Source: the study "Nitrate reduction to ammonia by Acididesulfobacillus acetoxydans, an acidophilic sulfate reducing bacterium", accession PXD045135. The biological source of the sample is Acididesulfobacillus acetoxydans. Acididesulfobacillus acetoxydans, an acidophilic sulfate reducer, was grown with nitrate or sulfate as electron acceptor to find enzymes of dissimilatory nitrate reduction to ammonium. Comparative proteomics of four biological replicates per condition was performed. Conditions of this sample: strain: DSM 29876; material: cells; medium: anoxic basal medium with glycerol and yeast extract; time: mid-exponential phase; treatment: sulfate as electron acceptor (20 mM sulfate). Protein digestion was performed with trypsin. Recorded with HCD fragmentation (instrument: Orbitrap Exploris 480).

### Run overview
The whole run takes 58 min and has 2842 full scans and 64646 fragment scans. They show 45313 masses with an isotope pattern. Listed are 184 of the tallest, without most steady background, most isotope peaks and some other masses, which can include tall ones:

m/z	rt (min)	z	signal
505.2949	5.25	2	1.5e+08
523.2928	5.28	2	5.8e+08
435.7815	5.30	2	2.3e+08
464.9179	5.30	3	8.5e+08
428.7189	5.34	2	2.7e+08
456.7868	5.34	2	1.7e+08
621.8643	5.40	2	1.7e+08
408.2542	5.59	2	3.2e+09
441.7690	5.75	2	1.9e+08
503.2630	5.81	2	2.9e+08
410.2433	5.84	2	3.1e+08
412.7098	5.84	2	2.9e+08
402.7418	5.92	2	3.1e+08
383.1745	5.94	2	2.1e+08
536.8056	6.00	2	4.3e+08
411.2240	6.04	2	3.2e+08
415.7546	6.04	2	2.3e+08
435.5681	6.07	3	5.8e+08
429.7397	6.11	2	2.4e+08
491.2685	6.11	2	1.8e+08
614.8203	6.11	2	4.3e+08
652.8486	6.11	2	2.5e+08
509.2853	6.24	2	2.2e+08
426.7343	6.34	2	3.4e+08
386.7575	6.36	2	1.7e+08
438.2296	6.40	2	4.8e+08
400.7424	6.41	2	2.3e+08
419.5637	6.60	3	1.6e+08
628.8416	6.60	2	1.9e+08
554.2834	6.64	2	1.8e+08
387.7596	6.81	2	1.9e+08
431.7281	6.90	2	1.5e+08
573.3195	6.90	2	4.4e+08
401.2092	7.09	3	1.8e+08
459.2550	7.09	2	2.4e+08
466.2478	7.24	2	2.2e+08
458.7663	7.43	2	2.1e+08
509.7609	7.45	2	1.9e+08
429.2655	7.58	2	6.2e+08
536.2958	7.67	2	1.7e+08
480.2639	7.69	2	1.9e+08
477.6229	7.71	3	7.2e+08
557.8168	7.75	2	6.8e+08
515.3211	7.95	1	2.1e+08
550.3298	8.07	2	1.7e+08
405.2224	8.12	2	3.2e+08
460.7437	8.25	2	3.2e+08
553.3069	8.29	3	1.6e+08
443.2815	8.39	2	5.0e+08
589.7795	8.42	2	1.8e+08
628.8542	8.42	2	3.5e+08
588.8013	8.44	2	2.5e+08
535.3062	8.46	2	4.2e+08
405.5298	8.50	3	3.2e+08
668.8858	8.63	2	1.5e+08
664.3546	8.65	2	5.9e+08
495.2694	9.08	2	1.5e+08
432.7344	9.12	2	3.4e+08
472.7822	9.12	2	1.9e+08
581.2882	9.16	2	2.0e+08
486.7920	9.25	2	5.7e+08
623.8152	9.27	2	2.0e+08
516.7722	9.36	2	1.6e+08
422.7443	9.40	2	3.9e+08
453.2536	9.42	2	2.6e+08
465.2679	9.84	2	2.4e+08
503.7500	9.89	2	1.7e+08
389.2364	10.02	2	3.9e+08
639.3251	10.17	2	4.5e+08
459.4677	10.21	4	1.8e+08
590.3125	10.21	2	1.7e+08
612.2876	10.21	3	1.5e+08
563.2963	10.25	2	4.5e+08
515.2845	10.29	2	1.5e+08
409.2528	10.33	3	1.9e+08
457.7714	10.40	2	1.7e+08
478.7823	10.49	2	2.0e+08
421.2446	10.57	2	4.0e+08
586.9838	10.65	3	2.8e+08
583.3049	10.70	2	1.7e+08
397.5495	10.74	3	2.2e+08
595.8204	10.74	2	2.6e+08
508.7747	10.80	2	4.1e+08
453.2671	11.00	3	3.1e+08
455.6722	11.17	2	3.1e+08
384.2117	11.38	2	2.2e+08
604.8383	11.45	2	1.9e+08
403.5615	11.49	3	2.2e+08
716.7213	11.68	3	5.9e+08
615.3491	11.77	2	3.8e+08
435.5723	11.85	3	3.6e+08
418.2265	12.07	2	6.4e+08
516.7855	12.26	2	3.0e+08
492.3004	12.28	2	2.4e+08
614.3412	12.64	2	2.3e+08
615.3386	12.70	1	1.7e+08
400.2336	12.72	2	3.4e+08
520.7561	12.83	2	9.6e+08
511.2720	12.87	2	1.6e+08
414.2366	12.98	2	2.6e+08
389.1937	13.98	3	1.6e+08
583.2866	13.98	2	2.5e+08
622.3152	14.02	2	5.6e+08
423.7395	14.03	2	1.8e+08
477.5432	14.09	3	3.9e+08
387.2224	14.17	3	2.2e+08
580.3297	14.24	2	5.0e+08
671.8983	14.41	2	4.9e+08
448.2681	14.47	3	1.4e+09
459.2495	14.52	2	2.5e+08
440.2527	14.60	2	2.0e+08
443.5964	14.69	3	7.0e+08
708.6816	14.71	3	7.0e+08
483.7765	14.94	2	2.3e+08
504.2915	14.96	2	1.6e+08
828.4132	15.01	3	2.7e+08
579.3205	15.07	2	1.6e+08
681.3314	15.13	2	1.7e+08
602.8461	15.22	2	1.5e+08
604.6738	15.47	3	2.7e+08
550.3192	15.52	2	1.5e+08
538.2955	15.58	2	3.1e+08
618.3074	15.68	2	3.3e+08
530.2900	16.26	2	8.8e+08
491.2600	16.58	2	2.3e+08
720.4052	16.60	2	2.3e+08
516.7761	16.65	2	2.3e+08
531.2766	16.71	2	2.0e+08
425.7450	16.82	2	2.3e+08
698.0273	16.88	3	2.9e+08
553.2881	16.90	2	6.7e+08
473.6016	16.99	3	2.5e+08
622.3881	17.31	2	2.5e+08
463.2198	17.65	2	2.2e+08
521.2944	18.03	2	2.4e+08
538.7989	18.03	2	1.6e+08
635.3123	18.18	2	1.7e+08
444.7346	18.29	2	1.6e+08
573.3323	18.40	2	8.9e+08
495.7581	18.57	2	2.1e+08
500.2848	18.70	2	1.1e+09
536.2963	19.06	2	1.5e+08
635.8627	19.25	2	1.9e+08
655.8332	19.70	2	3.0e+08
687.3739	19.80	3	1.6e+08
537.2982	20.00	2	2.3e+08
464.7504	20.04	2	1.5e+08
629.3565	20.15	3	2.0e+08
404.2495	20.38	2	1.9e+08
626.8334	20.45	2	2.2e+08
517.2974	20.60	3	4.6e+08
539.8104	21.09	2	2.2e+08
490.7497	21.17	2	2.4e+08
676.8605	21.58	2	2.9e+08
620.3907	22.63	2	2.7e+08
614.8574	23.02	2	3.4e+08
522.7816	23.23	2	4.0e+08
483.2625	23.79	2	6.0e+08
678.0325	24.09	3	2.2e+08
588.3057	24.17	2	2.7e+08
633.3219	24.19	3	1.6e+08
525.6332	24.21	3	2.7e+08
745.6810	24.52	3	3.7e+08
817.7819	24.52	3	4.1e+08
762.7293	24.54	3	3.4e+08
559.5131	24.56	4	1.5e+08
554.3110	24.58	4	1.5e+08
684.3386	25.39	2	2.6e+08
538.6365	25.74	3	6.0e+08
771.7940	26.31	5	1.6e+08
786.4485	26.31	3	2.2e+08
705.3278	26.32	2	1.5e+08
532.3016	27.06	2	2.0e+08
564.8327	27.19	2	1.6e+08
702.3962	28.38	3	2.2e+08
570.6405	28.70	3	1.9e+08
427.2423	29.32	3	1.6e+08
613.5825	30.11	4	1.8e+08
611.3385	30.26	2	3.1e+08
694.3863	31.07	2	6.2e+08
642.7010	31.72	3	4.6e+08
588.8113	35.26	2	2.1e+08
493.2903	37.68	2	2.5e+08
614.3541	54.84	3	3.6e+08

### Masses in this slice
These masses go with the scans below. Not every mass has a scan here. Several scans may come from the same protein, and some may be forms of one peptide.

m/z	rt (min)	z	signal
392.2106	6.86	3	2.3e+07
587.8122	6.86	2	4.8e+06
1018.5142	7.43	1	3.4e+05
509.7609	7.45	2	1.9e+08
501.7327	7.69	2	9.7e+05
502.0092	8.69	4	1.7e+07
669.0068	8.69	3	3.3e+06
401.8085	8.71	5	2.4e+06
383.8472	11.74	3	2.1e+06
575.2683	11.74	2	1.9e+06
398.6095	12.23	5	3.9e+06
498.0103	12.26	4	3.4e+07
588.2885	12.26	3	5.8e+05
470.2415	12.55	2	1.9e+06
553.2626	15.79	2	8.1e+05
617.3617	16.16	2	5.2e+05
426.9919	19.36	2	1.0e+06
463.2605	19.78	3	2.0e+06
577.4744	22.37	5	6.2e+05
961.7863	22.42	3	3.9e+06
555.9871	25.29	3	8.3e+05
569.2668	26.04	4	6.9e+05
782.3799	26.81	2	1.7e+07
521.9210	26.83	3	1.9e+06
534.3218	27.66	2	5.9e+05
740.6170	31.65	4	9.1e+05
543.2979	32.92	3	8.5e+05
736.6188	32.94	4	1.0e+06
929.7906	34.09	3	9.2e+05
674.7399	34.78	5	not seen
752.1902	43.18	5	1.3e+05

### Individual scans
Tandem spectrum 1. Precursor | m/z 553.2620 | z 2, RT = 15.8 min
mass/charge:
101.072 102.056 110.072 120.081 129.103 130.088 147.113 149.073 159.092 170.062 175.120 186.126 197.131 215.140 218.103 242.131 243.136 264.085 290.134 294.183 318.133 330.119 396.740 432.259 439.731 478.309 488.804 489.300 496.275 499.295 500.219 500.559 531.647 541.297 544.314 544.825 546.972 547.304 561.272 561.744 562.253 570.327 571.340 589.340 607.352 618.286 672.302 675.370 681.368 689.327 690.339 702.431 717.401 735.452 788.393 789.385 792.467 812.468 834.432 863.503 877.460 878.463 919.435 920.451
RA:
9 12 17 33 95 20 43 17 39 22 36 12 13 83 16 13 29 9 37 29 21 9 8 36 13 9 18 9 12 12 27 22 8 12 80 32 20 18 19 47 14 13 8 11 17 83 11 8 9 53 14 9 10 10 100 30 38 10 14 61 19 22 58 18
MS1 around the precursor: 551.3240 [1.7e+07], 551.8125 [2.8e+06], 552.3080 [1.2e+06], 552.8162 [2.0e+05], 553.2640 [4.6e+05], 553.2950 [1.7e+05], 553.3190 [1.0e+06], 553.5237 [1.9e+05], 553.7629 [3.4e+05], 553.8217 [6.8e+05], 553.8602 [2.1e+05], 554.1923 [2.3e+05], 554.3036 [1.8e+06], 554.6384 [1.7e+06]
Proposed peptide: WMVQEQER
Match probability: 0.99
Other possibilities: none
From: Elongation factor G (fusA, A0A8S0W1Y7)
Annotation: {"y6": 788.393, "y7": 919.435, "y5": 689.327, "immonium W": 159.092, "a2": 290.134, "y1": 175.120, "b2": 318.133, "y4": 561.272, "immonium E": 102.056, "y5-NH3": 672.302, "immonium Q": 101.072}

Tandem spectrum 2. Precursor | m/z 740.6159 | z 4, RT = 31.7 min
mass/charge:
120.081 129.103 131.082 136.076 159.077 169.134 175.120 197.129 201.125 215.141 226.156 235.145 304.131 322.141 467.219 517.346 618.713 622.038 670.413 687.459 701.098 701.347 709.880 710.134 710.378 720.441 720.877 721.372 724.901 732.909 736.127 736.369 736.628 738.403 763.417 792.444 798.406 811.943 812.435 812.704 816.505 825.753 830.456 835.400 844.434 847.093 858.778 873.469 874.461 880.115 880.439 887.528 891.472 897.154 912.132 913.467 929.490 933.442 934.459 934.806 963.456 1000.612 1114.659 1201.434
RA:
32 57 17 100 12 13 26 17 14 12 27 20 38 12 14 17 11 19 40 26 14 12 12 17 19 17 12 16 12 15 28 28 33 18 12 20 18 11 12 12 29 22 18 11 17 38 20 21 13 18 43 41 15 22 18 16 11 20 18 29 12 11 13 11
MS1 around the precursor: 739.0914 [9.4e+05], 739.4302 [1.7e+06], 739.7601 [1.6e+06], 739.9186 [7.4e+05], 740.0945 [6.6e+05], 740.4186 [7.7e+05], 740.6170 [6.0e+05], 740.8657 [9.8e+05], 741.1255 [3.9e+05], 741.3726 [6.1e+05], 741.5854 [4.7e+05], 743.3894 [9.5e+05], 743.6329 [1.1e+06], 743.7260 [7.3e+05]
Proposed peptide: GTYVM[Oxidation]M[Oxidation]FDHYEDVPKNIAEGIITKR
Match probability: 0.90
Other possibilities: none
From: Elongation factor G (fusA, A0A8S0W1Y7)
Annotation: {"immonium Y": 136.076, "y8": 887.528, "y12 2+": 670.413, "y21 3+": 847.093, "b3-H2O": 304.131, "immonium F": 120.081, "y7": 816.505, "parent-NH3 4+": 736.369, "y6": 687.459, "y1": 175.120, "y23 3+": 934.459, "y22 3+": 880.115, "y4": 517.346, "a2": 131.082, "y23 4+": 701.098, "y10": 1114.659, "b2": 159.077, "b3": 322.141, "y23 4+ iso1": 701.347, "y9": 1000.612}

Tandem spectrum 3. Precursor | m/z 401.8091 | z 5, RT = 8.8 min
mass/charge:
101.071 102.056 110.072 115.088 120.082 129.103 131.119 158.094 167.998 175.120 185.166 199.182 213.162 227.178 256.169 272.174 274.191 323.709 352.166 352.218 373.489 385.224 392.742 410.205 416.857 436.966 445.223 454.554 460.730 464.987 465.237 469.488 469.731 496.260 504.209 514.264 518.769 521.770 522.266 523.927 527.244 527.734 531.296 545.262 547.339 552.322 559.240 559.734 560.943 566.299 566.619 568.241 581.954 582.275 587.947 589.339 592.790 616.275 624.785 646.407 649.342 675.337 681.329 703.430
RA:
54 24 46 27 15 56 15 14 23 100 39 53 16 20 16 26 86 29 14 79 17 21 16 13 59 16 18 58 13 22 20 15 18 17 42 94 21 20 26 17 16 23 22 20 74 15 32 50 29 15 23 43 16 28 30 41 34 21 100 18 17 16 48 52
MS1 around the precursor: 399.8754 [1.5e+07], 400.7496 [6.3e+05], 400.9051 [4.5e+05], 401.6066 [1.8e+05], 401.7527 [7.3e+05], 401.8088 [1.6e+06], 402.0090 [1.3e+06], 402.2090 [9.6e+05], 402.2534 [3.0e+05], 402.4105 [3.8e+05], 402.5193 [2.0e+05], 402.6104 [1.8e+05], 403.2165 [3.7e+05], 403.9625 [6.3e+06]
Proposed peptide: ILQM[Oxidation]HANHREDIQEVR
Match probability: 0.90
Other possibilities: none
From: Elongation factor G (fusA, A0A8S0W1Y7)
Annotation: {"y1": 175.120, "y4-NH3": 514.264, "y2": 274.191, "b11 3+": 454.554, "immonium Q": 101.071, "a2": 199.182, "b11 2+": 681.329, "immonium H": 110.072, "immonium E": 102.056, "y4": 531.296, "y3-H2O": 385.224, "b2": 227.178, "y11-NH3 2+": 675.337, "y1-NH3": 158.094}

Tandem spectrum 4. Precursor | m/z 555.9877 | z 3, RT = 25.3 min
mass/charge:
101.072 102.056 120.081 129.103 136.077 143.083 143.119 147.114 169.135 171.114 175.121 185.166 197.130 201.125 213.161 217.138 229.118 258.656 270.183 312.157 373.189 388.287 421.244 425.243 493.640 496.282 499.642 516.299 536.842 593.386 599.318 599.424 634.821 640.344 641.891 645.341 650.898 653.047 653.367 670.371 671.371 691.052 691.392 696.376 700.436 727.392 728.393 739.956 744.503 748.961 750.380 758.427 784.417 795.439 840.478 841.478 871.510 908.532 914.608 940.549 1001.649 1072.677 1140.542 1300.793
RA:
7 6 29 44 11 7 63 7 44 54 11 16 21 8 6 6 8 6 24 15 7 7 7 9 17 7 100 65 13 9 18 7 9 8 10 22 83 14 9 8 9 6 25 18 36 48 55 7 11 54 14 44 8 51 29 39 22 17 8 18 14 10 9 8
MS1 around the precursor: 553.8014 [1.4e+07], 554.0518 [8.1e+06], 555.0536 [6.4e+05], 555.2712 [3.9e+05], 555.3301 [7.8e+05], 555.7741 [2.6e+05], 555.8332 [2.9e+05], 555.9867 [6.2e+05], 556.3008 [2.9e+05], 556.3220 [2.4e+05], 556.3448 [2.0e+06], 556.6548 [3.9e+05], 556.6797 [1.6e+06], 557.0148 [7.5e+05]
Proposed peptide: AAAAKADPVILEPIMR
Match probability: 0.99
Other possibilities: none
From: Elongation factor G (fusA, A0A8S0W1Y7)
Annotation: {"y4": 516.299, "b9": 795.439, "y6": 758.427, "y12 2+": 691.392, "y5": 645.341, "y7": 871.510, "b7": 599.318, "b8": 696.376, "b10": 908.532, "internal DPV": 312.157, "y1": 175.121, "internal DPVI": 425.243, "b2": 143.083, "y4 2+": 258.656, "immonium E": 102.056}
Probably co-isolated: AVPVDLASGIEKVKLK, charge 3, m/z 556.34; its peaks: y1 147.114, b2 171.114, y6 744.503, y8 914.608, y10 1072.677, y12 1300.793

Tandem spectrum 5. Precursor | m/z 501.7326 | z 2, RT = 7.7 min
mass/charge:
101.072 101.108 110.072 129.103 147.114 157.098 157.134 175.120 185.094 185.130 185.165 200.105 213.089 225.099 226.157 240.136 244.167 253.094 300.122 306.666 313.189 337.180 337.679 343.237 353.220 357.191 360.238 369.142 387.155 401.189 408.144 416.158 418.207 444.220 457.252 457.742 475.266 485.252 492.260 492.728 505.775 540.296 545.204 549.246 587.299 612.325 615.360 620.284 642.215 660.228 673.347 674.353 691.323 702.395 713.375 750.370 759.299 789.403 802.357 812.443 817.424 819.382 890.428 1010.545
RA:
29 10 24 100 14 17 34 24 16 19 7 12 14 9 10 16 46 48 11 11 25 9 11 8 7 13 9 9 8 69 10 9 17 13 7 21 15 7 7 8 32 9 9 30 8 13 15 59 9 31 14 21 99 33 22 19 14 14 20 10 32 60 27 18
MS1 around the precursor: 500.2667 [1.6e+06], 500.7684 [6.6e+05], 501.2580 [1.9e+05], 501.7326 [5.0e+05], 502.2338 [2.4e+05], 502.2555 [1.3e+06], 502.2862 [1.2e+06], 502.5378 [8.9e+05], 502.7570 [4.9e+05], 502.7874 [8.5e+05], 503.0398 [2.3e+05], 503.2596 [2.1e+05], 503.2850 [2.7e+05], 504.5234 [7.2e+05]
Proposed peptide: DHYEDVPK
Match probability: 0.99
Other possibilities: none
From: Elongation factor G (fusA, A0A8S0W1Y7)
Annotation: {"y1-H2O": 129.103, "b2": 253.094, "y2": 244.167, "b5": 660.228, "immonium H": 110.072, "y6": 750.370, "y1": 147.114, "b6": 759.299, "y7 2+": 444.220, "immonium K": 101.108, "y2-H2O": 226.157, "b3": 416.158, "a2": 225.099, "b5-H2O": 642.215, "b4": 545.204, "parent-H2O 2+": 492.728, "y5": 587.299, "y3": 343.237}

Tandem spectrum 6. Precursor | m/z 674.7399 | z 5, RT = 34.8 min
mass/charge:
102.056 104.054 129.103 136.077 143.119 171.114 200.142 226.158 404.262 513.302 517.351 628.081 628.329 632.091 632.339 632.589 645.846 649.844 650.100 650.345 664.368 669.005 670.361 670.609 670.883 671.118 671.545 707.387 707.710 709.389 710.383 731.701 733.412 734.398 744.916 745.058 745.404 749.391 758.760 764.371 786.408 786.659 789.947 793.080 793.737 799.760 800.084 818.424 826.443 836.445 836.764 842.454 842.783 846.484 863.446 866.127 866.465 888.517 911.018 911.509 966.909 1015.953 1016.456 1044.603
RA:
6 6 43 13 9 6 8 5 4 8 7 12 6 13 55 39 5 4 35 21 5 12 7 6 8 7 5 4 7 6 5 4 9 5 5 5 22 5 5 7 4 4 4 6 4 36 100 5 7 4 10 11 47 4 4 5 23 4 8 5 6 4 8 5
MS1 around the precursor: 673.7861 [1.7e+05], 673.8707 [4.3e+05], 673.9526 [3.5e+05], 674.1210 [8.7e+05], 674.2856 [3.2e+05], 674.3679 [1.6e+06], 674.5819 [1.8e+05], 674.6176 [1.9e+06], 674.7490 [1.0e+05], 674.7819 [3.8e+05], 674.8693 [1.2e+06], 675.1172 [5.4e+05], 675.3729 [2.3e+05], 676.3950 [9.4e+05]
Proposed peptide: TQGRGTYVMMFDHYEDVPKNIAEGIITKR
Match probability: 0.60
Other possibilities: none
From: Elongation factor G (fusA, A0A8S0W1Y7), if the peptide is right
Annotation: {"immonium Y": 136.077, "b17 2+ iso1": 1016.456, "b7": 764.371, "y4": 517.351, "immonium E": 102.056, "immonium M": 104.054, "y3": 404.262, "b8": 863.446, "b17 2+": 1015.953}

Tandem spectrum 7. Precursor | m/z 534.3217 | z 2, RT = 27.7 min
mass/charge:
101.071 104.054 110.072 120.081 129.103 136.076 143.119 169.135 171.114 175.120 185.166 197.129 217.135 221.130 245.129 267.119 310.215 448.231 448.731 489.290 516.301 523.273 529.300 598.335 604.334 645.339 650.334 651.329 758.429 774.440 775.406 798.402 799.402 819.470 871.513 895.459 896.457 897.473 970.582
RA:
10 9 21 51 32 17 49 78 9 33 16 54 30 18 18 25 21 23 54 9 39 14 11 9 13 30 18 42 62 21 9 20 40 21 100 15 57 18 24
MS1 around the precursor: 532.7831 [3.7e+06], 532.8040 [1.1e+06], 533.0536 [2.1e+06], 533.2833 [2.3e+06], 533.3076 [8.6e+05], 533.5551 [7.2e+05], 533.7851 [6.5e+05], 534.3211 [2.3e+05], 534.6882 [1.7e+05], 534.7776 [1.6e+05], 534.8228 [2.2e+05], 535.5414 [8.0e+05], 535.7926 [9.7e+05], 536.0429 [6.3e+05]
Relative to scan 4, the neutral mass is about 598.31 Da lighter. Recurring here: that scan's y1, y4, y5, y6 and y7. Shifted by that mass: that scan's b9 to 197.129 (b2 here), b10 to 310.215 (b3 here).
Proposed peptide: PVILEPIMR
Match probability: 0.99
Other possibilities: none
From: Elongation factor G (fusA, A0A8S0W1Y7)
Annotation: {"y7": 871.513, "a2": 169.135, "y6": 758.429, "b2": 197.129, "y4": 516.301, "y1": 175.120, "y5": 645.339, "y8": 970.582, "b3": 310.215, "immonium M": 104.054}

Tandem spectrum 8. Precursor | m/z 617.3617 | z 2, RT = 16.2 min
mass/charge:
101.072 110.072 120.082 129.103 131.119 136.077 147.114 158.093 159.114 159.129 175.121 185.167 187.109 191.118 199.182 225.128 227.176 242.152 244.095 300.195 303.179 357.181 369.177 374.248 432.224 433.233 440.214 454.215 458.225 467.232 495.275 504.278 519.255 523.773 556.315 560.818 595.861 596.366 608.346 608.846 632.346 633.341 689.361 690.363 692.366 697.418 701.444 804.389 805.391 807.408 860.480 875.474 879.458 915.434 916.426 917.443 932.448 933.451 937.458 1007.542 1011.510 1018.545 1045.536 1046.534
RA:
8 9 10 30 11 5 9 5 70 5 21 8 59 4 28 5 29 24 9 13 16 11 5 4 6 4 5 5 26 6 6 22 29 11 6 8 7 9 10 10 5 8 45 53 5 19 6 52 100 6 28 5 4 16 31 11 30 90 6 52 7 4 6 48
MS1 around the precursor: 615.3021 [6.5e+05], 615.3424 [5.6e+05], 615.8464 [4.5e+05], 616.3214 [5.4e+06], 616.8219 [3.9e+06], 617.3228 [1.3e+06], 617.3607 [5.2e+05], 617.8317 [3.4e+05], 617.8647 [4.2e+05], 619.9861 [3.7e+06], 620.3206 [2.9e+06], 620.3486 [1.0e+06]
Proposed peptide: ILFYTGRVHK
Match probability: 0.99
Other possibilities: none
From: Elongation factor G (fusA, A0A8S0W1Y7)
Annotation: {"y8": 1007.542, "y1-H2O": 129.103, "b2": 227.176, "a2": 199.182, "y7": 860.480, "y8 2+": 504.278, "y6": 697.418, "parent-NH3 2+": 608.846, "parent-H2O 2+": 608.346, "immonium F": 120.082, "y5": 596.366, "immonium H": 110.072, "y1": 147.114, "y9 2+": 560.818, "y8-H2O 2+": 495.275, "immonium Y": 136.077, "b3": 374.248}
Probably co-isolated: SVIQDGLSEQR, charge 2, m/z 616.32; its peaks: y1 175.121, b2 187.109, b3 300.195, y2 303.179, y3 432.224, y4 519.255, y6 689.361, y7 804.389, y8 932.448, y9 1045.536

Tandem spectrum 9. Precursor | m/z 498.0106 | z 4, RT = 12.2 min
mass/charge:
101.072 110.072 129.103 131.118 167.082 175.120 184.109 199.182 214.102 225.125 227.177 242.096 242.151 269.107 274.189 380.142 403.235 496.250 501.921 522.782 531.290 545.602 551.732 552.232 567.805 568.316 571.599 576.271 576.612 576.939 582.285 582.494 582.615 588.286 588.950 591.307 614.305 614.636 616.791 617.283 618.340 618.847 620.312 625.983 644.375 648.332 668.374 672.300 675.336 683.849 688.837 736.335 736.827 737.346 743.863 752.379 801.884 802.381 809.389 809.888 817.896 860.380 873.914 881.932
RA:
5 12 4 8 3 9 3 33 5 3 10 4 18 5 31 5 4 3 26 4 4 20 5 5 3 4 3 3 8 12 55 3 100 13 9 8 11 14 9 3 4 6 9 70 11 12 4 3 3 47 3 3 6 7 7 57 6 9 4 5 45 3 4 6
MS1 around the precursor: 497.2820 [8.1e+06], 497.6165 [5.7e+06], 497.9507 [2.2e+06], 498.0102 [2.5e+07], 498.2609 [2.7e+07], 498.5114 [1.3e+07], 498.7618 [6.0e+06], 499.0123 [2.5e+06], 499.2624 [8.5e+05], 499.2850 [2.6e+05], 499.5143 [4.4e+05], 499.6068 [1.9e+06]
Compared with scan 3, this peptide measures about 16.00 Da lighter. Recurring here: scan 3's b2, y1, y2 and y4.
Proposed peptide: ILQMHANHREDIQEVR
Match probability: 0.99
Other possibilities: none
From: Elongation factor G (fusA, A0A8S0W1Y7)
Annotation: {"y15 3+": 625.983, "y12 2+": 752.379, "y11 2+": 683.849, "y13 2+": 817.896, "a2": 199.182, "y2": 274.189, "y12 3+": 501.921, "y13 3+": 545.602, "internal LQ": 242.151, "y14 3+": 588.286, "y10 2+": 648.332, "immonium H": 110.072, "y5": 644.375, "b2": 227.177, "y1": 175.120, "y9 2+": 591.307, "y12-NH3 2+": 743.863, "y14 2+": 881.932, "y13-NH3 2+ iso1": 809.888, "immonium Q": 101.072, "internal MH": 269.107, "y8 2+": 522.782, "y13-NH3 2+": 809.389, "y3": 403.235, "y4": 531.290, "y11-NH3 2+": 675.336}

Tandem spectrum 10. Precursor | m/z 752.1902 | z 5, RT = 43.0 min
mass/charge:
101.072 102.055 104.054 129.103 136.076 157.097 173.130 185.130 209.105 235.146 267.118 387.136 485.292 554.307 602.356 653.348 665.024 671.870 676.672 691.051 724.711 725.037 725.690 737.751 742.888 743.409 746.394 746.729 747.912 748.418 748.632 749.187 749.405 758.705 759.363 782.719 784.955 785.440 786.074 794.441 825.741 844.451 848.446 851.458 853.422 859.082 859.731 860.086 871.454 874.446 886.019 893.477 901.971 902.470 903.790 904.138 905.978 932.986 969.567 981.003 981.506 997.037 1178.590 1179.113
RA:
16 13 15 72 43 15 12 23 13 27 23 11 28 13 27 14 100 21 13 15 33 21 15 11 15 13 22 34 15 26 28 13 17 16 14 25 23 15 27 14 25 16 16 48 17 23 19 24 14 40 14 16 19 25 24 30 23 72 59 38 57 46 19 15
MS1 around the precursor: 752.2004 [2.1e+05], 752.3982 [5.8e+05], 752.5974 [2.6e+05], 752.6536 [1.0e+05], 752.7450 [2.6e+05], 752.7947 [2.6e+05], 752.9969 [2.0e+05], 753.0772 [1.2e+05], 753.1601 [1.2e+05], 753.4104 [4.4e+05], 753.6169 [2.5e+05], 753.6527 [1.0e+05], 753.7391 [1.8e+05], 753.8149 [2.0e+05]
Proposed peptide: GVQPLLDAVVDYMPSPLDVPAIKGVHPETGENDQR
Match probability: 0.60
Other possibilities: none
From: Elongation factor G (fusA, A0A8S0W1Y7), if the peptide is right
Annotation: {"a2": 129.103, "y18 2+": 981.506, "immonium Y": 136.076, "y16 2+": 874.446, "y20 3+": 724.711, "y22 3+": 786.074, "y22 2+": 1178.590, "immonium Q": 101.072, "immonium M": 104.054, "b2": 157.097, "b8": 794.441, "immonium E": 102.055}

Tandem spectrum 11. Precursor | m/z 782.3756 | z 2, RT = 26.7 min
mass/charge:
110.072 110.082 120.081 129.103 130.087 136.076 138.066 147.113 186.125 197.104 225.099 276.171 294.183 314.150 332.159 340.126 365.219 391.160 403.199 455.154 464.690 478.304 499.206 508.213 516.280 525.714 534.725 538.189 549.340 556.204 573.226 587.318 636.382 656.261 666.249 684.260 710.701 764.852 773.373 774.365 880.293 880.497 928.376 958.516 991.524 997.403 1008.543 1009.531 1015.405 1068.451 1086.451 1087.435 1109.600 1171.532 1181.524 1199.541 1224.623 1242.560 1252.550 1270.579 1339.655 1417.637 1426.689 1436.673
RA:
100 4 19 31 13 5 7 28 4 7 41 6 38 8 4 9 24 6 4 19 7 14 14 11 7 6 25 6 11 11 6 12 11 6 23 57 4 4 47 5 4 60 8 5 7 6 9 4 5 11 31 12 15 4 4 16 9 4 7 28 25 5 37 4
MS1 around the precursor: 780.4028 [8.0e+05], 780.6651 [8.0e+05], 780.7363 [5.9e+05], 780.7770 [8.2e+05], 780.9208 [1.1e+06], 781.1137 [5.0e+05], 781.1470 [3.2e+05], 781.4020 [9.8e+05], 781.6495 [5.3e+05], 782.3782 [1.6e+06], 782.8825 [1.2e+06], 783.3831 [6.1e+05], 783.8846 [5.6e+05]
Proposed peptide: HSDDTQPFSALAFK
Match probability: 0.90
Other possibilities: none
From: Elongation factor G (fusA, A0A8S0W1Y7)
Annotation: {"immonium H": 110.072, "y8": 880.497, "b6": 684.260, "parent-H2O 2+": 773.373, "b2": 225.099, "y2": 294.183, "y13": 1426.689, "y1-H2O": 129.103, "b10": 1086.451, "y1": 147.113, "b12": 1270.579, "b10-H2O 2+": 534.725, "y12": 1339.655, "y3": 365.219, "b6-H2O": 666.249, "b4": 455.154, "immonium F": 120.081, "b11": 1199.541, "y10": 1109.600, "b9-H2O 2+": 499.206, "y4": 478.304, "y1-NH3": 130.087, "internal PFSALA": 587.318, "y6": 636.382, "b10-H2O": 1068.451, "b5": 556.204, "y5": 549.340, "b9 2+": 508.213, "b3": 340.126, "y9": 1008.543, "y11": 1224.623, "internal PFS-H2O": 314.150, "b8": 928.376, "internal PFSAL": 516.280, "b8 2+": 464.690, "y9-NH3": 991.524, "a2": 197.104, "b12-H2O": 1252.550, "b9-H2O": 997.403, "b7 2+": 391.160, "y2-H2O": 276.171, "b5-H2O": 538.189, "a6": 656.261, "b13": 1417.637, "b9": 1015.405, "internal PFS": 332.159, "b11-H2O": 1181.524, "internal PFSA": 403.199}

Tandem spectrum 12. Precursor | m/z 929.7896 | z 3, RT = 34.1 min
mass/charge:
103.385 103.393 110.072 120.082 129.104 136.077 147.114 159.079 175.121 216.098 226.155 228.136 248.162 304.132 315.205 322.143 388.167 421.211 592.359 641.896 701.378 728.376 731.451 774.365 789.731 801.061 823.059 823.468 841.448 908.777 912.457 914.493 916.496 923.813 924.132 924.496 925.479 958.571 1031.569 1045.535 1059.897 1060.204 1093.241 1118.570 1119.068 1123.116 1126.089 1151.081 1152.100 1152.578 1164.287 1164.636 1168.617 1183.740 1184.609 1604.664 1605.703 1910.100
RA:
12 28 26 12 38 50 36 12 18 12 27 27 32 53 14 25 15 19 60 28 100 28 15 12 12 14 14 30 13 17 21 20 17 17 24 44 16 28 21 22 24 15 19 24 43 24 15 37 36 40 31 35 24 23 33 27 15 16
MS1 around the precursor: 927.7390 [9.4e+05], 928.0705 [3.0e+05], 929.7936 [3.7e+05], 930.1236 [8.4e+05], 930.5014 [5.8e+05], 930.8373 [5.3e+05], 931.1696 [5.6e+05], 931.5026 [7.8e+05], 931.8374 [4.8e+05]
Proposed peptide: GTYVMM[Oxidation]FDHYEDVPKNIAEGIITK
Match probability: 0.80
Other possibilities: GTYVM[Oxidation]MFDHYEDVPKNIAEGIITK (confidence 0.10)
The doubt is over which residue is modified.
From: Elongation factor G (fusA, A0A8S0W1Y7)
Annotation (best match): {"y11 2+": 592.359, "b3-H2O": 304.132, "immonium Y": 136.077, "y19 2+ iso1": 1119.068, "y1-H2O": 129.104, "y1": 147.114, "y2": 248.162, "y9": 958.571, "y12 2+": 641.896, "b13": 1604.664, "immonium H": 110.072, "b3": 322.143, "y19 2+": 1118.570, "parent-NH3 3+": 924.132, "b4": 421.211, "y7": 731.451, "b2": 159.079, "immonium F": 120.082}

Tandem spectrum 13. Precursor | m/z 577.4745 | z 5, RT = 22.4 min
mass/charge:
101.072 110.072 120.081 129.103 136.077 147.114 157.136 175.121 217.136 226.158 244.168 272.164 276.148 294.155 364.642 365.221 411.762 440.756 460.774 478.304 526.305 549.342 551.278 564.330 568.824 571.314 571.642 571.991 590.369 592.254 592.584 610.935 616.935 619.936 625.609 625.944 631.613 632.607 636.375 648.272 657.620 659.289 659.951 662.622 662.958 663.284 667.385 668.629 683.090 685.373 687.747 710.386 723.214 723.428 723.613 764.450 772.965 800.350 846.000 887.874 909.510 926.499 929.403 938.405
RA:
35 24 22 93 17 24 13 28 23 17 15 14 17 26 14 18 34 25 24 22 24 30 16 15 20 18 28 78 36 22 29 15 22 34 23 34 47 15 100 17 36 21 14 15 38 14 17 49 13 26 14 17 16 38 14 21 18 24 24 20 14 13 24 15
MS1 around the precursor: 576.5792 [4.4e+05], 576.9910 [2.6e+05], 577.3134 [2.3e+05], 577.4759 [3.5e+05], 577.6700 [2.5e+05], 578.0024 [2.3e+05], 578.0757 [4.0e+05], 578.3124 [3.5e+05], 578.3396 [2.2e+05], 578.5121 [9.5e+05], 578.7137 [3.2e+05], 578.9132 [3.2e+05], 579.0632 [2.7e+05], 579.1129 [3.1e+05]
Against scan 11, the neutral mass is about 1319.60 Da heavier. Recurring here: scan 11's y1, y3, y4, y5 and y6.
Proposed peptide: GVHPETGENDQRHSDDTQPFSALAFK
Match probability: 0.90
Other possibilities: none
From: Elongation factor G (fusA, A0A8S0W1Y7)
Annotation: {"y6": 636.375, "a2": 129.103, "b18 3+": 668.629, "immonium Q": 101.072, "b17 3+": 625.944, "y5": 549.342, "b16 3+ iso1": 592.584, "b3": 294.155, "y8 2+": 440.756, "immonium H": 110.072, "y1": 147.114, "b17-H2O 2+": 929.403, "immonium F": 120.081, "b16 3+": 592.254, "y4": 478.304, "b16 2+": 887.874, "y3": 365.221, "b3-H2O": 276.148, "b17 2+": 938.405, "internal SAL": 272.164}

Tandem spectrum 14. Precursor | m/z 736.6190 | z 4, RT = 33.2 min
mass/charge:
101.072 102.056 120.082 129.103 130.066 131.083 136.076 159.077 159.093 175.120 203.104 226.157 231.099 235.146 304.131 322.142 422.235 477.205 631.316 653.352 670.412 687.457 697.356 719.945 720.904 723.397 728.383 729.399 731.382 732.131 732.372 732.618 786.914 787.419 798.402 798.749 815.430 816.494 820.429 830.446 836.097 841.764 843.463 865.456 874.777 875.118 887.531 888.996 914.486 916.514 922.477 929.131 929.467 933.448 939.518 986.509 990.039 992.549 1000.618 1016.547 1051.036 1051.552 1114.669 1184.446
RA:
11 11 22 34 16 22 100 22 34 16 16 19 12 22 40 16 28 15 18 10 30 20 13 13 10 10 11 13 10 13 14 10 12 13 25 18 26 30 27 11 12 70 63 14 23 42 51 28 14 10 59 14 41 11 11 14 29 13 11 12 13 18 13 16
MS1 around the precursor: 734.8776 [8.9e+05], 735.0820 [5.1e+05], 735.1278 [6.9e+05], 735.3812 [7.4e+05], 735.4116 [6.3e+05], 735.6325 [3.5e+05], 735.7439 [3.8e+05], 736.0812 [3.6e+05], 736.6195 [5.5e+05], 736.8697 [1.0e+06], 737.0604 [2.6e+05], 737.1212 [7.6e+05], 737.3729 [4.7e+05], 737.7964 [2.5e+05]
Proposed peptide: GTYVMM[Oxidation]FDHYEDVPKNIAEGIITKR
Match probability: 0.50
Other possibilities: GTYVM[Oxidation]MFDHYEDVPKNIAEGIITKR (confidence 0.40)
The doubt is over which residue is modified.
From: Elongation factor G (fusA, A0A8S0W1Y7)
Annotation (best match): {"immonium Y": 136.076, "y21 3+": 841.764, "y8": 887.531, "y22 3+ iso1": 875.118, "y23 3+ iso1": 929.467, "b3-H2O": 304.131, "y7": 816.494, "y12 2+": 670.412, "y22 3+": 874.777, "immonium F": 120.082, "b2": 159.077, "a2": 131.083, "y6": 687.457, "y1": 175.120, "b3": 322.142, "y23 3+": 929.131, "parent-NH3 4+": 732.372, "y10": 1114.669, "y13 2+": 719.945, "immonium E": 102.056, "y9": 1000.618, "parent-NH3 4+ iso1": 732.618}

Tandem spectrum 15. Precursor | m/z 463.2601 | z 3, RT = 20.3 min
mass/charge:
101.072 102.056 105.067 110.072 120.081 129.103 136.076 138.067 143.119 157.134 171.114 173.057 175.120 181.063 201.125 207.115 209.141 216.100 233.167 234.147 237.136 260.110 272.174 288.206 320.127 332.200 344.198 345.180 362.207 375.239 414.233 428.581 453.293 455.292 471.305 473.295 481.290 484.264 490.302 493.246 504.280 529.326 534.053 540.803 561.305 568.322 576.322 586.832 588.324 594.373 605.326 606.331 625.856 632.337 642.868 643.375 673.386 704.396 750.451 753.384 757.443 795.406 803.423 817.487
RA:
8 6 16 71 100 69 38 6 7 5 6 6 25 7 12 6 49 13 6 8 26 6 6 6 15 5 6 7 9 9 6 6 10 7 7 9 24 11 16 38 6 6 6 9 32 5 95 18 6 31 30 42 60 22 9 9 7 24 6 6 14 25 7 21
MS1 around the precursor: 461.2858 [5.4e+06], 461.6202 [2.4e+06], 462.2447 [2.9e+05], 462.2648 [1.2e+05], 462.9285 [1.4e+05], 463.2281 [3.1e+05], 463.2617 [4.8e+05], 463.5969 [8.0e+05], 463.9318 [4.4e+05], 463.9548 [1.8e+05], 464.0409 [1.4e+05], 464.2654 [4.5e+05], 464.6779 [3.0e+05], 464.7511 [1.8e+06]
Proposed peptide: HVALFFGSPTRR
Match probability: 0.99
Other possibilities: none
From: 4-hydroxybutyrate coenzyme A transferase (DEACI_3471, A0A8S0X752)
Annotation: {"immonium F": 120.081, "y10 2+": 576.322, "immonium H": 110.072, "y11 2+": 625.856, "a2": 209.141, "b2": 237.136, "y1": 175.120, "y8 2+": 484.264, "y9 2+": 540.803, "y6": 673.386, "y7-NH3": 803.423, "y4": 529.326, "b5": 568.322, "internal ALF": 332.200}
Probably co-isolated: RPNLIYAGESIR, charge 3, m/z 463.60; its peaks: y2 288.206, y3 375.239, b4 481.290, y4 504.280, y5 561.305, b5 594.373, y6 632.337, b6 757.443, y7 795.406

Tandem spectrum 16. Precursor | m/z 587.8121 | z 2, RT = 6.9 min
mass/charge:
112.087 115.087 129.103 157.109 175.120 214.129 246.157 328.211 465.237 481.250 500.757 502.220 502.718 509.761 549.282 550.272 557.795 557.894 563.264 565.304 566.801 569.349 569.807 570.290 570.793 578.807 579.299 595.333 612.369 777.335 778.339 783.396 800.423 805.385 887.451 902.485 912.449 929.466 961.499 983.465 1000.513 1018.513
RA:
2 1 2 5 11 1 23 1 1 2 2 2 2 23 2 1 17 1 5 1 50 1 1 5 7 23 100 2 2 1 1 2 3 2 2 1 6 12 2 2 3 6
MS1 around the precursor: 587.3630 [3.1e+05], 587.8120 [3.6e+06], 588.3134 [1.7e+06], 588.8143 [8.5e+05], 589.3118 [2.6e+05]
Proposed peptide: RGRIEGMEAR
Match probability: 0.99
Other possibilities: none
From: Elongation factor G (fusA, A0A8S0W1Y7)
Annotation: {"parent-NH3 2+": 579.299, "parent-H2O 2+": 578.807, "y2": 246.157, "y9 2+": 509.761, "b8": 929.466, "y1": 175.120, "b8-NH3": 912.449, "y9": 1018.513, "y1-H2O": 157.109, "y5": 563.264, "b9": 1000.513, "b7": 800.423, "y8 2+": 481.250, "y7": 805.385, "b9 2+": 500.757, "b7-NH3": 783.396, "b5-NH3": 595.333, "immonium R-NH3": 112.087, "y8": 961.499, "b8 2+": 465.237, "b2": 214.129}

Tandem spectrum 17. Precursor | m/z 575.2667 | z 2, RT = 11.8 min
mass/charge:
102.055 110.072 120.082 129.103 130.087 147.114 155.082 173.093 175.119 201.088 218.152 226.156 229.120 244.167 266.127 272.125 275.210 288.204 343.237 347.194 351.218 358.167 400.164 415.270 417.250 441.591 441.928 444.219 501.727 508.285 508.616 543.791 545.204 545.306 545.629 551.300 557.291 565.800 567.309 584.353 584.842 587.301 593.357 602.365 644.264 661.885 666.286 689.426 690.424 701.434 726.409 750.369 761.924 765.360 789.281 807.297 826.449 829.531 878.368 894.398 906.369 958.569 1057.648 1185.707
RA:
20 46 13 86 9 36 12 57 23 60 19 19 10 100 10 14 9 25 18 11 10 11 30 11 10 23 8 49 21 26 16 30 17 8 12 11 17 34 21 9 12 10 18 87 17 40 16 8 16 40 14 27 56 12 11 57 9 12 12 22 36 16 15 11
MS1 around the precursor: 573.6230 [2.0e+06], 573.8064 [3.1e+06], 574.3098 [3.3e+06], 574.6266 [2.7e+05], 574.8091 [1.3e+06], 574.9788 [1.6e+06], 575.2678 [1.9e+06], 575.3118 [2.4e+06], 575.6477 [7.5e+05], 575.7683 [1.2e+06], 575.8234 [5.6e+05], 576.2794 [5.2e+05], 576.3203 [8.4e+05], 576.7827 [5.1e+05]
Against scan 5, the neutral mass is about 147.07 Da heavier. Recurring here: that scan's y1, y2, y3, y5, y6 and y7 2+. Shifted by that mass: that scan's b2 to 400.164 (b3 here), b5 to 807.297 (b6 here), b6 to 906.369 (b7 here).
Proposed peptide: FDHYEDVPK
Match probability: 0.99
Other possibilities: none
From: Elongation factor G (fusA, A0A8S0W1Y7)
Annotation: {"y2": 244.167, "y1-H2O": 129.103, "b6": 807.297, "y7 2+": 444.219, "immonium H": 110.072, "y1": 147.114, "b7": 906.369, "b3": 400.164, "y6": 750.369, "y8 2+": 501.727, "immonium E": 102.055, "y2-H2O": 226.156, "y3": 343.237, "internal DHYE": 545.204, "immonium F": 120.082, "a7": 878.368, "b6-H2O": 789.281, "y5": 587.301, "y1-NH3": 130.087}

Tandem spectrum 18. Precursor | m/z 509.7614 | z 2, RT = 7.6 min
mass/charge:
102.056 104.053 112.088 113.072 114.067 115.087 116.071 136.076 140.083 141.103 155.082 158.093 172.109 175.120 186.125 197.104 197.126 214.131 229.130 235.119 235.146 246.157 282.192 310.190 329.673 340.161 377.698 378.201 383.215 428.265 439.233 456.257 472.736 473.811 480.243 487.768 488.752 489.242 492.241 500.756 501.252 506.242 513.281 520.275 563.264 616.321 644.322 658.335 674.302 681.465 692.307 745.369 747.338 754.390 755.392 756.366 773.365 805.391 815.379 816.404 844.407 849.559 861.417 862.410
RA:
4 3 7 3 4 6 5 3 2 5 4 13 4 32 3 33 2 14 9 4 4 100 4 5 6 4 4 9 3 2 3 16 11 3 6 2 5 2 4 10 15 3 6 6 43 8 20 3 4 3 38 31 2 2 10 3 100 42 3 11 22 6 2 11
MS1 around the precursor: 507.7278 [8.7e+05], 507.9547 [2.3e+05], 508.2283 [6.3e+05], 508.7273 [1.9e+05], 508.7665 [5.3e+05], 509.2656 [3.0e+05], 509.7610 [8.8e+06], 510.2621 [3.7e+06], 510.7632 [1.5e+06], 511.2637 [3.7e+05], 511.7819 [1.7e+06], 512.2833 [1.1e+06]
Relative to scan 16, the neutral mass is about 156.10 Da lighter. Recurring here: scan 16's y1, y2, y5 and y7. Moved by the same mass: that scan's b7 to 644.322 (b6 here), b8 to 773.365 (b7 here), b9 to 844.407 (b8 here).
Proposed peptide: GRIEGMEAR
Match probability: 0.99
Other possibilities: none
From: Elongation factor G (fusA, A0A8S0W1Y7)
Annotation: {"b7": 773.365, "y2": 246.157, "y5": 563.264, "y7": 805.391, "y6": 692.307, "b2-NH3": 197.104, "y1": 175.120, "a7": 745.369, "b8": 844.407, "b6": 644.322, "b4": 456.257, "parent-NH3 2+": 501.252, "b2": 214.131, "y1-NH3": 158.093, "a8": 816.404, "y8-NH3 2+": 472.736, "parent-H2O 2+": 500.756, "y2-NH3": 229.130, "immonium R-NH3": 112.088, "b5": 513.281, "b3-NH3": 310.190, "y6-H2O": 674.302, "immonium E": 102.056, "b4-NH3": 439.233, "immonium M": 104.053, "y4": 506.242, "a4": 428.265}

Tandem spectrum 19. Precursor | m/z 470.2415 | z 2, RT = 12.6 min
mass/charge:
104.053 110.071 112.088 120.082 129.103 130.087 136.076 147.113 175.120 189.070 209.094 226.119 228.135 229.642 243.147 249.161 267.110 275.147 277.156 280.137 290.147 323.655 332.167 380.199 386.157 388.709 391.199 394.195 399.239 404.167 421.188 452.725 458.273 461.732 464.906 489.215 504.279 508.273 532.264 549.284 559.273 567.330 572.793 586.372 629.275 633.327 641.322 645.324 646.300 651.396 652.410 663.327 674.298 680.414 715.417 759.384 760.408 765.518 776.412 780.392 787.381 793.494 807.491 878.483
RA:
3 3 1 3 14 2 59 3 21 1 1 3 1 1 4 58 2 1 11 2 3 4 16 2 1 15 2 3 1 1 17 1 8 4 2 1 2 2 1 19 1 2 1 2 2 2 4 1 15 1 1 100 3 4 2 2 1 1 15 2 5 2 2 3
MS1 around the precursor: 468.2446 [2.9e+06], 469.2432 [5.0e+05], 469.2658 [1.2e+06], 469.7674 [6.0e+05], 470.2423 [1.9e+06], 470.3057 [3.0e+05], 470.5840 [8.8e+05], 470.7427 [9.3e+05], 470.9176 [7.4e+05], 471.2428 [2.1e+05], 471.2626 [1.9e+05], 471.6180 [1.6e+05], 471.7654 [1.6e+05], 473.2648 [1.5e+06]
Proposed peptide: YINKMDR
Match probability: 0.99
Other possibilities: none
From: Elongation factor G (fusA, A0A8S0W1Y7)
Annotation: {"y5": 663.327, "immonium Y": 136.076, "a2": 249.161, "y1": 175.120, "y4": 549.284, "y3": 421.188, "y5 2+": 332.167, "y6": 776.412, "y6 2+": 388.709, "y5-NH3": 646.300, "b2": 277.156, "parent-NH3 2+": 461.732, "y5-NH3 2+": 323.655, "internal NK": 243.147, "y2": 290.147, "immonium M": 104.053, "y6-NH3": 759.384, "y6-NH3 2+": 380.199, "b3": 391.199, "internal IN": 228.135, "internal NKMD": 489.215, "y4 2+": 275.147, "immonium R-NH3": 112.088}

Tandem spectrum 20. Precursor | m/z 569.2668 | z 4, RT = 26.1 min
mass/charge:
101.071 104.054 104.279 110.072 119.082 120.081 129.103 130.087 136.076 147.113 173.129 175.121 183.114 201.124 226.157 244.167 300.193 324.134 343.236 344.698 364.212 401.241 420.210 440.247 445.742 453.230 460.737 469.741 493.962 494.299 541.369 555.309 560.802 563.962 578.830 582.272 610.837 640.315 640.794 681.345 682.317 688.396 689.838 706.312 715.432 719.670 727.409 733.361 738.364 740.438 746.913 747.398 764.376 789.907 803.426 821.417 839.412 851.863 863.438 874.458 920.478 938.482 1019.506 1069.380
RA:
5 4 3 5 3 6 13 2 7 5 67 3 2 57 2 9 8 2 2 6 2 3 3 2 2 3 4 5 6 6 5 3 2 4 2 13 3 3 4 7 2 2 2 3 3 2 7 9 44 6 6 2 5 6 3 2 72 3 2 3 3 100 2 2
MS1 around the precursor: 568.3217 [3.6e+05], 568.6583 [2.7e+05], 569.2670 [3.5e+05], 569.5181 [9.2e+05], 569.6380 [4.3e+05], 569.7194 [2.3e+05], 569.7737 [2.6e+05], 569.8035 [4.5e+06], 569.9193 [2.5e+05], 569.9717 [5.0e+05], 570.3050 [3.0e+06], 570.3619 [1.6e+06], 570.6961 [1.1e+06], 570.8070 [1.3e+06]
Against scan 17, this peptide measures about 1124.52 Da heavier. The peaks in common include scan 17's y1, y2 and y3.
Proposed peptide: TQGRGTYVMMFDHYEDVPK
Match probability: 0.90
Other possibilities: none
From: Elongation factor G (fusA, A0A8S0W1Y7)
Annotation: {"y1-H2O": 129.103, "y2": 244.167, "immonium Y": 136.076, "immonium F": 120.081, "immonium Q": 101.071, "y1": 147.113, "immonium H": 110.072, "b7": 764.376, "y10 2+": 640.794, "immonium M": 104.054, "y11 2+": 706.312, "y4-H2O": 440.247, "y1-NH3": 130.087, "b8": 863.438, "y17 3+": 682.317, "y3": 343.236, "y2-H2O": 226.157}
Probably co-isolated: TVVTGVEMFR, charge 2, m/z 569.80; its peaks: y1 175.121, b2 201.124, b3 300.193, b4 401.241, y3 453.230, y4 582.272, y5 681.345, y6 738.364, y7 839.412, y8 938.482

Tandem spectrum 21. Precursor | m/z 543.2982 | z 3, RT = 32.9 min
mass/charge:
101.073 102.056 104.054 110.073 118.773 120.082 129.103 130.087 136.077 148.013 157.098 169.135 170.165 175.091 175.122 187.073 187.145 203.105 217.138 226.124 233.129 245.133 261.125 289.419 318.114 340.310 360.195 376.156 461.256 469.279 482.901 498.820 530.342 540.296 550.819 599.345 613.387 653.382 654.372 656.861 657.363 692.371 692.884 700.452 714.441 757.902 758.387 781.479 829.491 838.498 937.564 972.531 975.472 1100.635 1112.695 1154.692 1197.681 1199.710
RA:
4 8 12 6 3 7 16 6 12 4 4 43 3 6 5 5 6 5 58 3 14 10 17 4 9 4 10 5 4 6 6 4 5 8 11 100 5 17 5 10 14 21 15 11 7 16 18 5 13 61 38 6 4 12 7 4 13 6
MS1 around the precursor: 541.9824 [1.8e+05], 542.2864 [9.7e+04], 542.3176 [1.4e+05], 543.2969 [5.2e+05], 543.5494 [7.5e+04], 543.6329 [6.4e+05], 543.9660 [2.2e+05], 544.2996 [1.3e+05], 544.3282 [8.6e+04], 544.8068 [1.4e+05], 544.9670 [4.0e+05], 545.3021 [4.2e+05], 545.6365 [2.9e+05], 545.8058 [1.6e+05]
Proposed peptide: IMADPYVGKLAFFR
Match probability: 0.99
Other possibilities: none
From: Elongation factor G (fusA, A0A8S0W1Y7)
Annotation: {"y10 2+": 599.345, "y7": 838.498, "a2": 217.138, "y8": 937.564, "y12 2+": 692.371, "internal PY": 261.125, "y5": 653.382, "y13 2+": 757.902, "internal VG-CO": 129.103, "internal PY-CO": 233.129, "y11 2+ iso1": 657.363, "y10": 1197.681, "y9": 1100.635, "immonium Y": 136.077, "immonium M": 104.054, "y9 2+": 550.819, "y11 2+": 656.861, "b2": 245.133, "internal PYV": 360.195, "internal MAD": 318.114, "y4": 540.296, "immonium F": 120.082, "y8 2+": 469.279, "y6": 781.479, "y1": 175.122, "internal AD": 187.073, "internal DPY": 376.156, "internal VG": 157.098}

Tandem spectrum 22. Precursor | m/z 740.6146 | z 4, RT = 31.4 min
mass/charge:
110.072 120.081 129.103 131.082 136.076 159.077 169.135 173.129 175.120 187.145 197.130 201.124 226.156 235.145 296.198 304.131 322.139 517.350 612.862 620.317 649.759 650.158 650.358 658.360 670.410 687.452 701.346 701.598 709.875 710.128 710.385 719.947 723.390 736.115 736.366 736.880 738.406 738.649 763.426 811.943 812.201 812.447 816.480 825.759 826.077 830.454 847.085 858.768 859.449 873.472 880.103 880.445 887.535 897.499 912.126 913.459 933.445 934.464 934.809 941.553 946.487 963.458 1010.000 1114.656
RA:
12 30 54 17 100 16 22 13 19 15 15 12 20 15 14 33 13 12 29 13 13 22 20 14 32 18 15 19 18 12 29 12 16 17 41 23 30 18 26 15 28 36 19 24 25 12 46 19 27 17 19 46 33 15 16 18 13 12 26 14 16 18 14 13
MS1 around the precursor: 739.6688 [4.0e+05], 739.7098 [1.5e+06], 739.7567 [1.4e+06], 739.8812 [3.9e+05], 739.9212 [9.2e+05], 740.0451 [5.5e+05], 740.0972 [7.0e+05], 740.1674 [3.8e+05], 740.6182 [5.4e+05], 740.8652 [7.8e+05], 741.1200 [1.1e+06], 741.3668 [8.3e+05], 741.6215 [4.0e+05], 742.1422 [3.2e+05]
The same precursor as scan 2 and at about the same time. Recurring here: scan 2's y4, y6, y8, y10, y12 2+, y21 3+, y22 3+ and y23 3+.
Proposed peptide: GTYVM[Oxidation]M[Oxidation]FDHYEDVPKNIAEGIITKR
Match probability: 0.90
Other possibilities: none
From: Elongation factor G (fusA, A0A8S0W1Y7)
Annotation: {"immonium Y": 136.076, "y21 3+": 847.085, "y22 3+ iso1": 880.445, "parent-NH3 4+": 736.366, "b3-H2O": 304.131, "y8": 887.535, "y12 2+": 670.410, "immonium F": 120.081, "y7": 816.480, "y1": 175.120, "y22 3+": 880.103, "y6": 687.452, "parent-H2O 4+": 736.115, "a2": 131.082, "b2": 159.077, "y10": 1114.656, "b3": 322.139, "y4": 517.350, "immonium H": 110.072, "y23 3+": 934.464, "y13 2+": 719.947}

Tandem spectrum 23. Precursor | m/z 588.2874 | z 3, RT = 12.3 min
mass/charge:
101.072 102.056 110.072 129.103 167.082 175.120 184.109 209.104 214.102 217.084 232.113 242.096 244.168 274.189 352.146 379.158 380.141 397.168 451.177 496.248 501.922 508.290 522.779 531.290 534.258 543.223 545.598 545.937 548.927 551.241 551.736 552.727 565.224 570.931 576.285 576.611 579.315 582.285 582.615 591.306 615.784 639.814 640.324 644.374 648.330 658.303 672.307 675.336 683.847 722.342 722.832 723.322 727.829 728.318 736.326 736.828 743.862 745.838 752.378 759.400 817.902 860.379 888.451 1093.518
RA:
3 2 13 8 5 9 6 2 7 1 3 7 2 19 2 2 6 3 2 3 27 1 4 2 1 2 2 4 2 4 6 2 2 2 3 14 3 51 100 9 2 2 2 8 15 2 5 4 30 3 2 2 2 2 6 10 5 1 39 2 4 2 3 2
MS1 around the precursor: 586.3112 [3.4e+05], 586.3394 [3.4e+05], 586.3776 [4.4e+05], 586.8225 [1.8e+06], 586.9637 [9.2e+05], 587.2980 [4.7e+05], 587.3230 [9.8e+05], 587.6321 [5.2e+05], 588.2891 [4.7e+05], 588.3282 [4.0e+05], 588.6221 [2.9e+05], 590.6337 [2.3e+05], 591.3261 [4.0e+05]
Against scan 9, this peptide measures about 226.17 Da lighter. The two peak together, so the shorter may have broken off the longer in the ion source. Shared peaks include that scan's y8 2+, y9 2+, y10 2+, y11 2+, y12 2+, y12 3+, y13 2+ and y13 3+.
Proposed peptide: QMHANHREDIQEVR
Match probability: 0.99
Other possibilities: none
From: Elongation factor G (fusA, A0A8S0W1Y7)
Annotation: {"parent-NH3 3+": 582.615, "parent-H2O 3+": 582.285, "y12 2+": 752.378, "y11 2+": 683.847, "y12 3+": 501.922, "y2": 274.189, "y10 2+": 648.330, "immonium H": 110.072, "b12-NH3 2+": 736.828, "y9 2+": 591.306, "y1": 175.120, "y5": 644.374, "b2-H2O": 242.096, "b3-NH3": 380.141, "b9-NH3 2+": 551.736, "b12-H2O 2+": 736.326, "y12-NH3 2+": 743.862, "b11-NH3 2+": 672.307, "y13 3+ iso1": 545.937, "y13 2+": 817.902, "b9-H2O 2+": 551.241, "y8 2+": 522.779, "y11-NH3 2+": 675.336, "y7": 888.451, "a2": 232.113, "a1": 101.072, "b3": 397.168, "y10-NH3 2+": 639.814, "b3-H2O": 379.158, "y13 3+": 545.598, "b4-NH3": 451.177, "b5-NH3": 565.224, "y4": 531.290, "y6": 759.400, "internal HA": 209.104, "immonium E": 102.056}

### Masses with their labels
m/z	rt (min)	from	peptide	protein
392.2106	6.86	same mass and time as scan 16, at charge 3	RGRIEGMEAR	fusA
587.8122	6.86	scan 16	RGRIEGMEAR	fusA
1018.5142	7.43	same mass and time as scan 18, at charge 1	GRIEGMEAR	fusA
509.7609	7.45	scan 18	GRIEGMEAR	fusA
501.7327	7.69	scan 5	DHYEDVPK	fusA
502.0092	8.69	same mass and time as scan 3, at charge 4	ILQM[Oxidation]HANHREDIQEVR	fusA
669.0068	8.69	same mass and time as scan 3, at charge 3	ILQM[Oxidation]HANHREDIQEVR	fusA
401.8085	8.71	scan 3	ILQM[Oxidation]HANHREDIQEVR	fusA
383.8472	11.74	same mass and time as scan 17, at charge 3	FDHYEDVPK	fusA
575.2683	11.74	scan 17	FDHYEDVPK	fusA
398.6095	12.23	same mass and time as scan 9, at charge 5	ILQMHANHREDIQEVR	fusA
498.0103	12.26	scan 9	ILQMHANHREDIQEVR	fusA
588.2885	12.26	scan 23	QMHANHREDIQEVR	fusA
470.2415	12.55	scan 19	YINKMDR	fusA
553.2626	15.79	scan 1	WMVQEQER	fusA
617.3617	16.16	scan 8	ILFYTGRVHK	fusA
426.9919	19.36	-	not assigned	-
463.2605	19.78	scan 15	HVALFFGSPTRR	4-hydroxybutyrate coenzyme A transferase (A0A8S0X752)
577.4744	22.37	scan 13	GVHPETGENDQRHSDDTQPFSALAFK	fusA
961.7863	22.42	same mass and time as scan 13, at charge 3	GVHPETGENDQRHSDDTQPFSALAFK	fusA
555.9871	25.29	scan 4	AAAAKADPVILEPIMR	fusA
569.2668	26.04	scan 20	TQGRGTYVMMFDHYEDVPK	fusA
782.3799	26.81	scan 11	HSDDTQPFSALAFK	fusA
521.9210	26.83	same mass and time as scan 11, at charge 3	HSDDTQPFSALAFK	fusA
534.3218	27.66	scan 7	PVILEPIMR	fusA
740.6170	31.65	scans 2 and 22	GTYVM[Oxidation]M[Oxidation]FDHYEDVPKNIAEGIITKR	fusA
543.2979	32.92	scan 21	IMADPYVGKLAFFR	fusA
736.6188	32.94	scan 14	GTYVMM[Oxidation]FDHYEDVPKNIAEGIITKR (site uncertain)	fusA
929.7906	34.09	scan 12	GTYVMM[Oxidation]FDHYEDVPKNIAEGIITK (site uncertain)	fusA
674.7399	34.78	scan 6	TQGRGTYVMMFDHYEDVPKNIAEGIITKR (uncertain)	fusA, if the peptide is right
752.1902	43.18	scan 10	GVQPLLDAVVDYMPSPLDVPAIKGVHPETGENDQR (uncertain)	fusA, if the peptide is right

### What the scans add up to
- Scans 1, 2, 3, 4, 5, 7, 8, 9, 11, 12, 13, 14, 16, 17, 18, 19, 20, 21, 22 and 23: 17 peptides of Elongation factor G (fusA, A0A8S0W1Y7). These scans cover residues 30-39, 52-59, 133-139, 289-328, 354-369, 590-605, 626-635 and 661-689 of its 692 residues. Scans 6 and 10 may belong here too.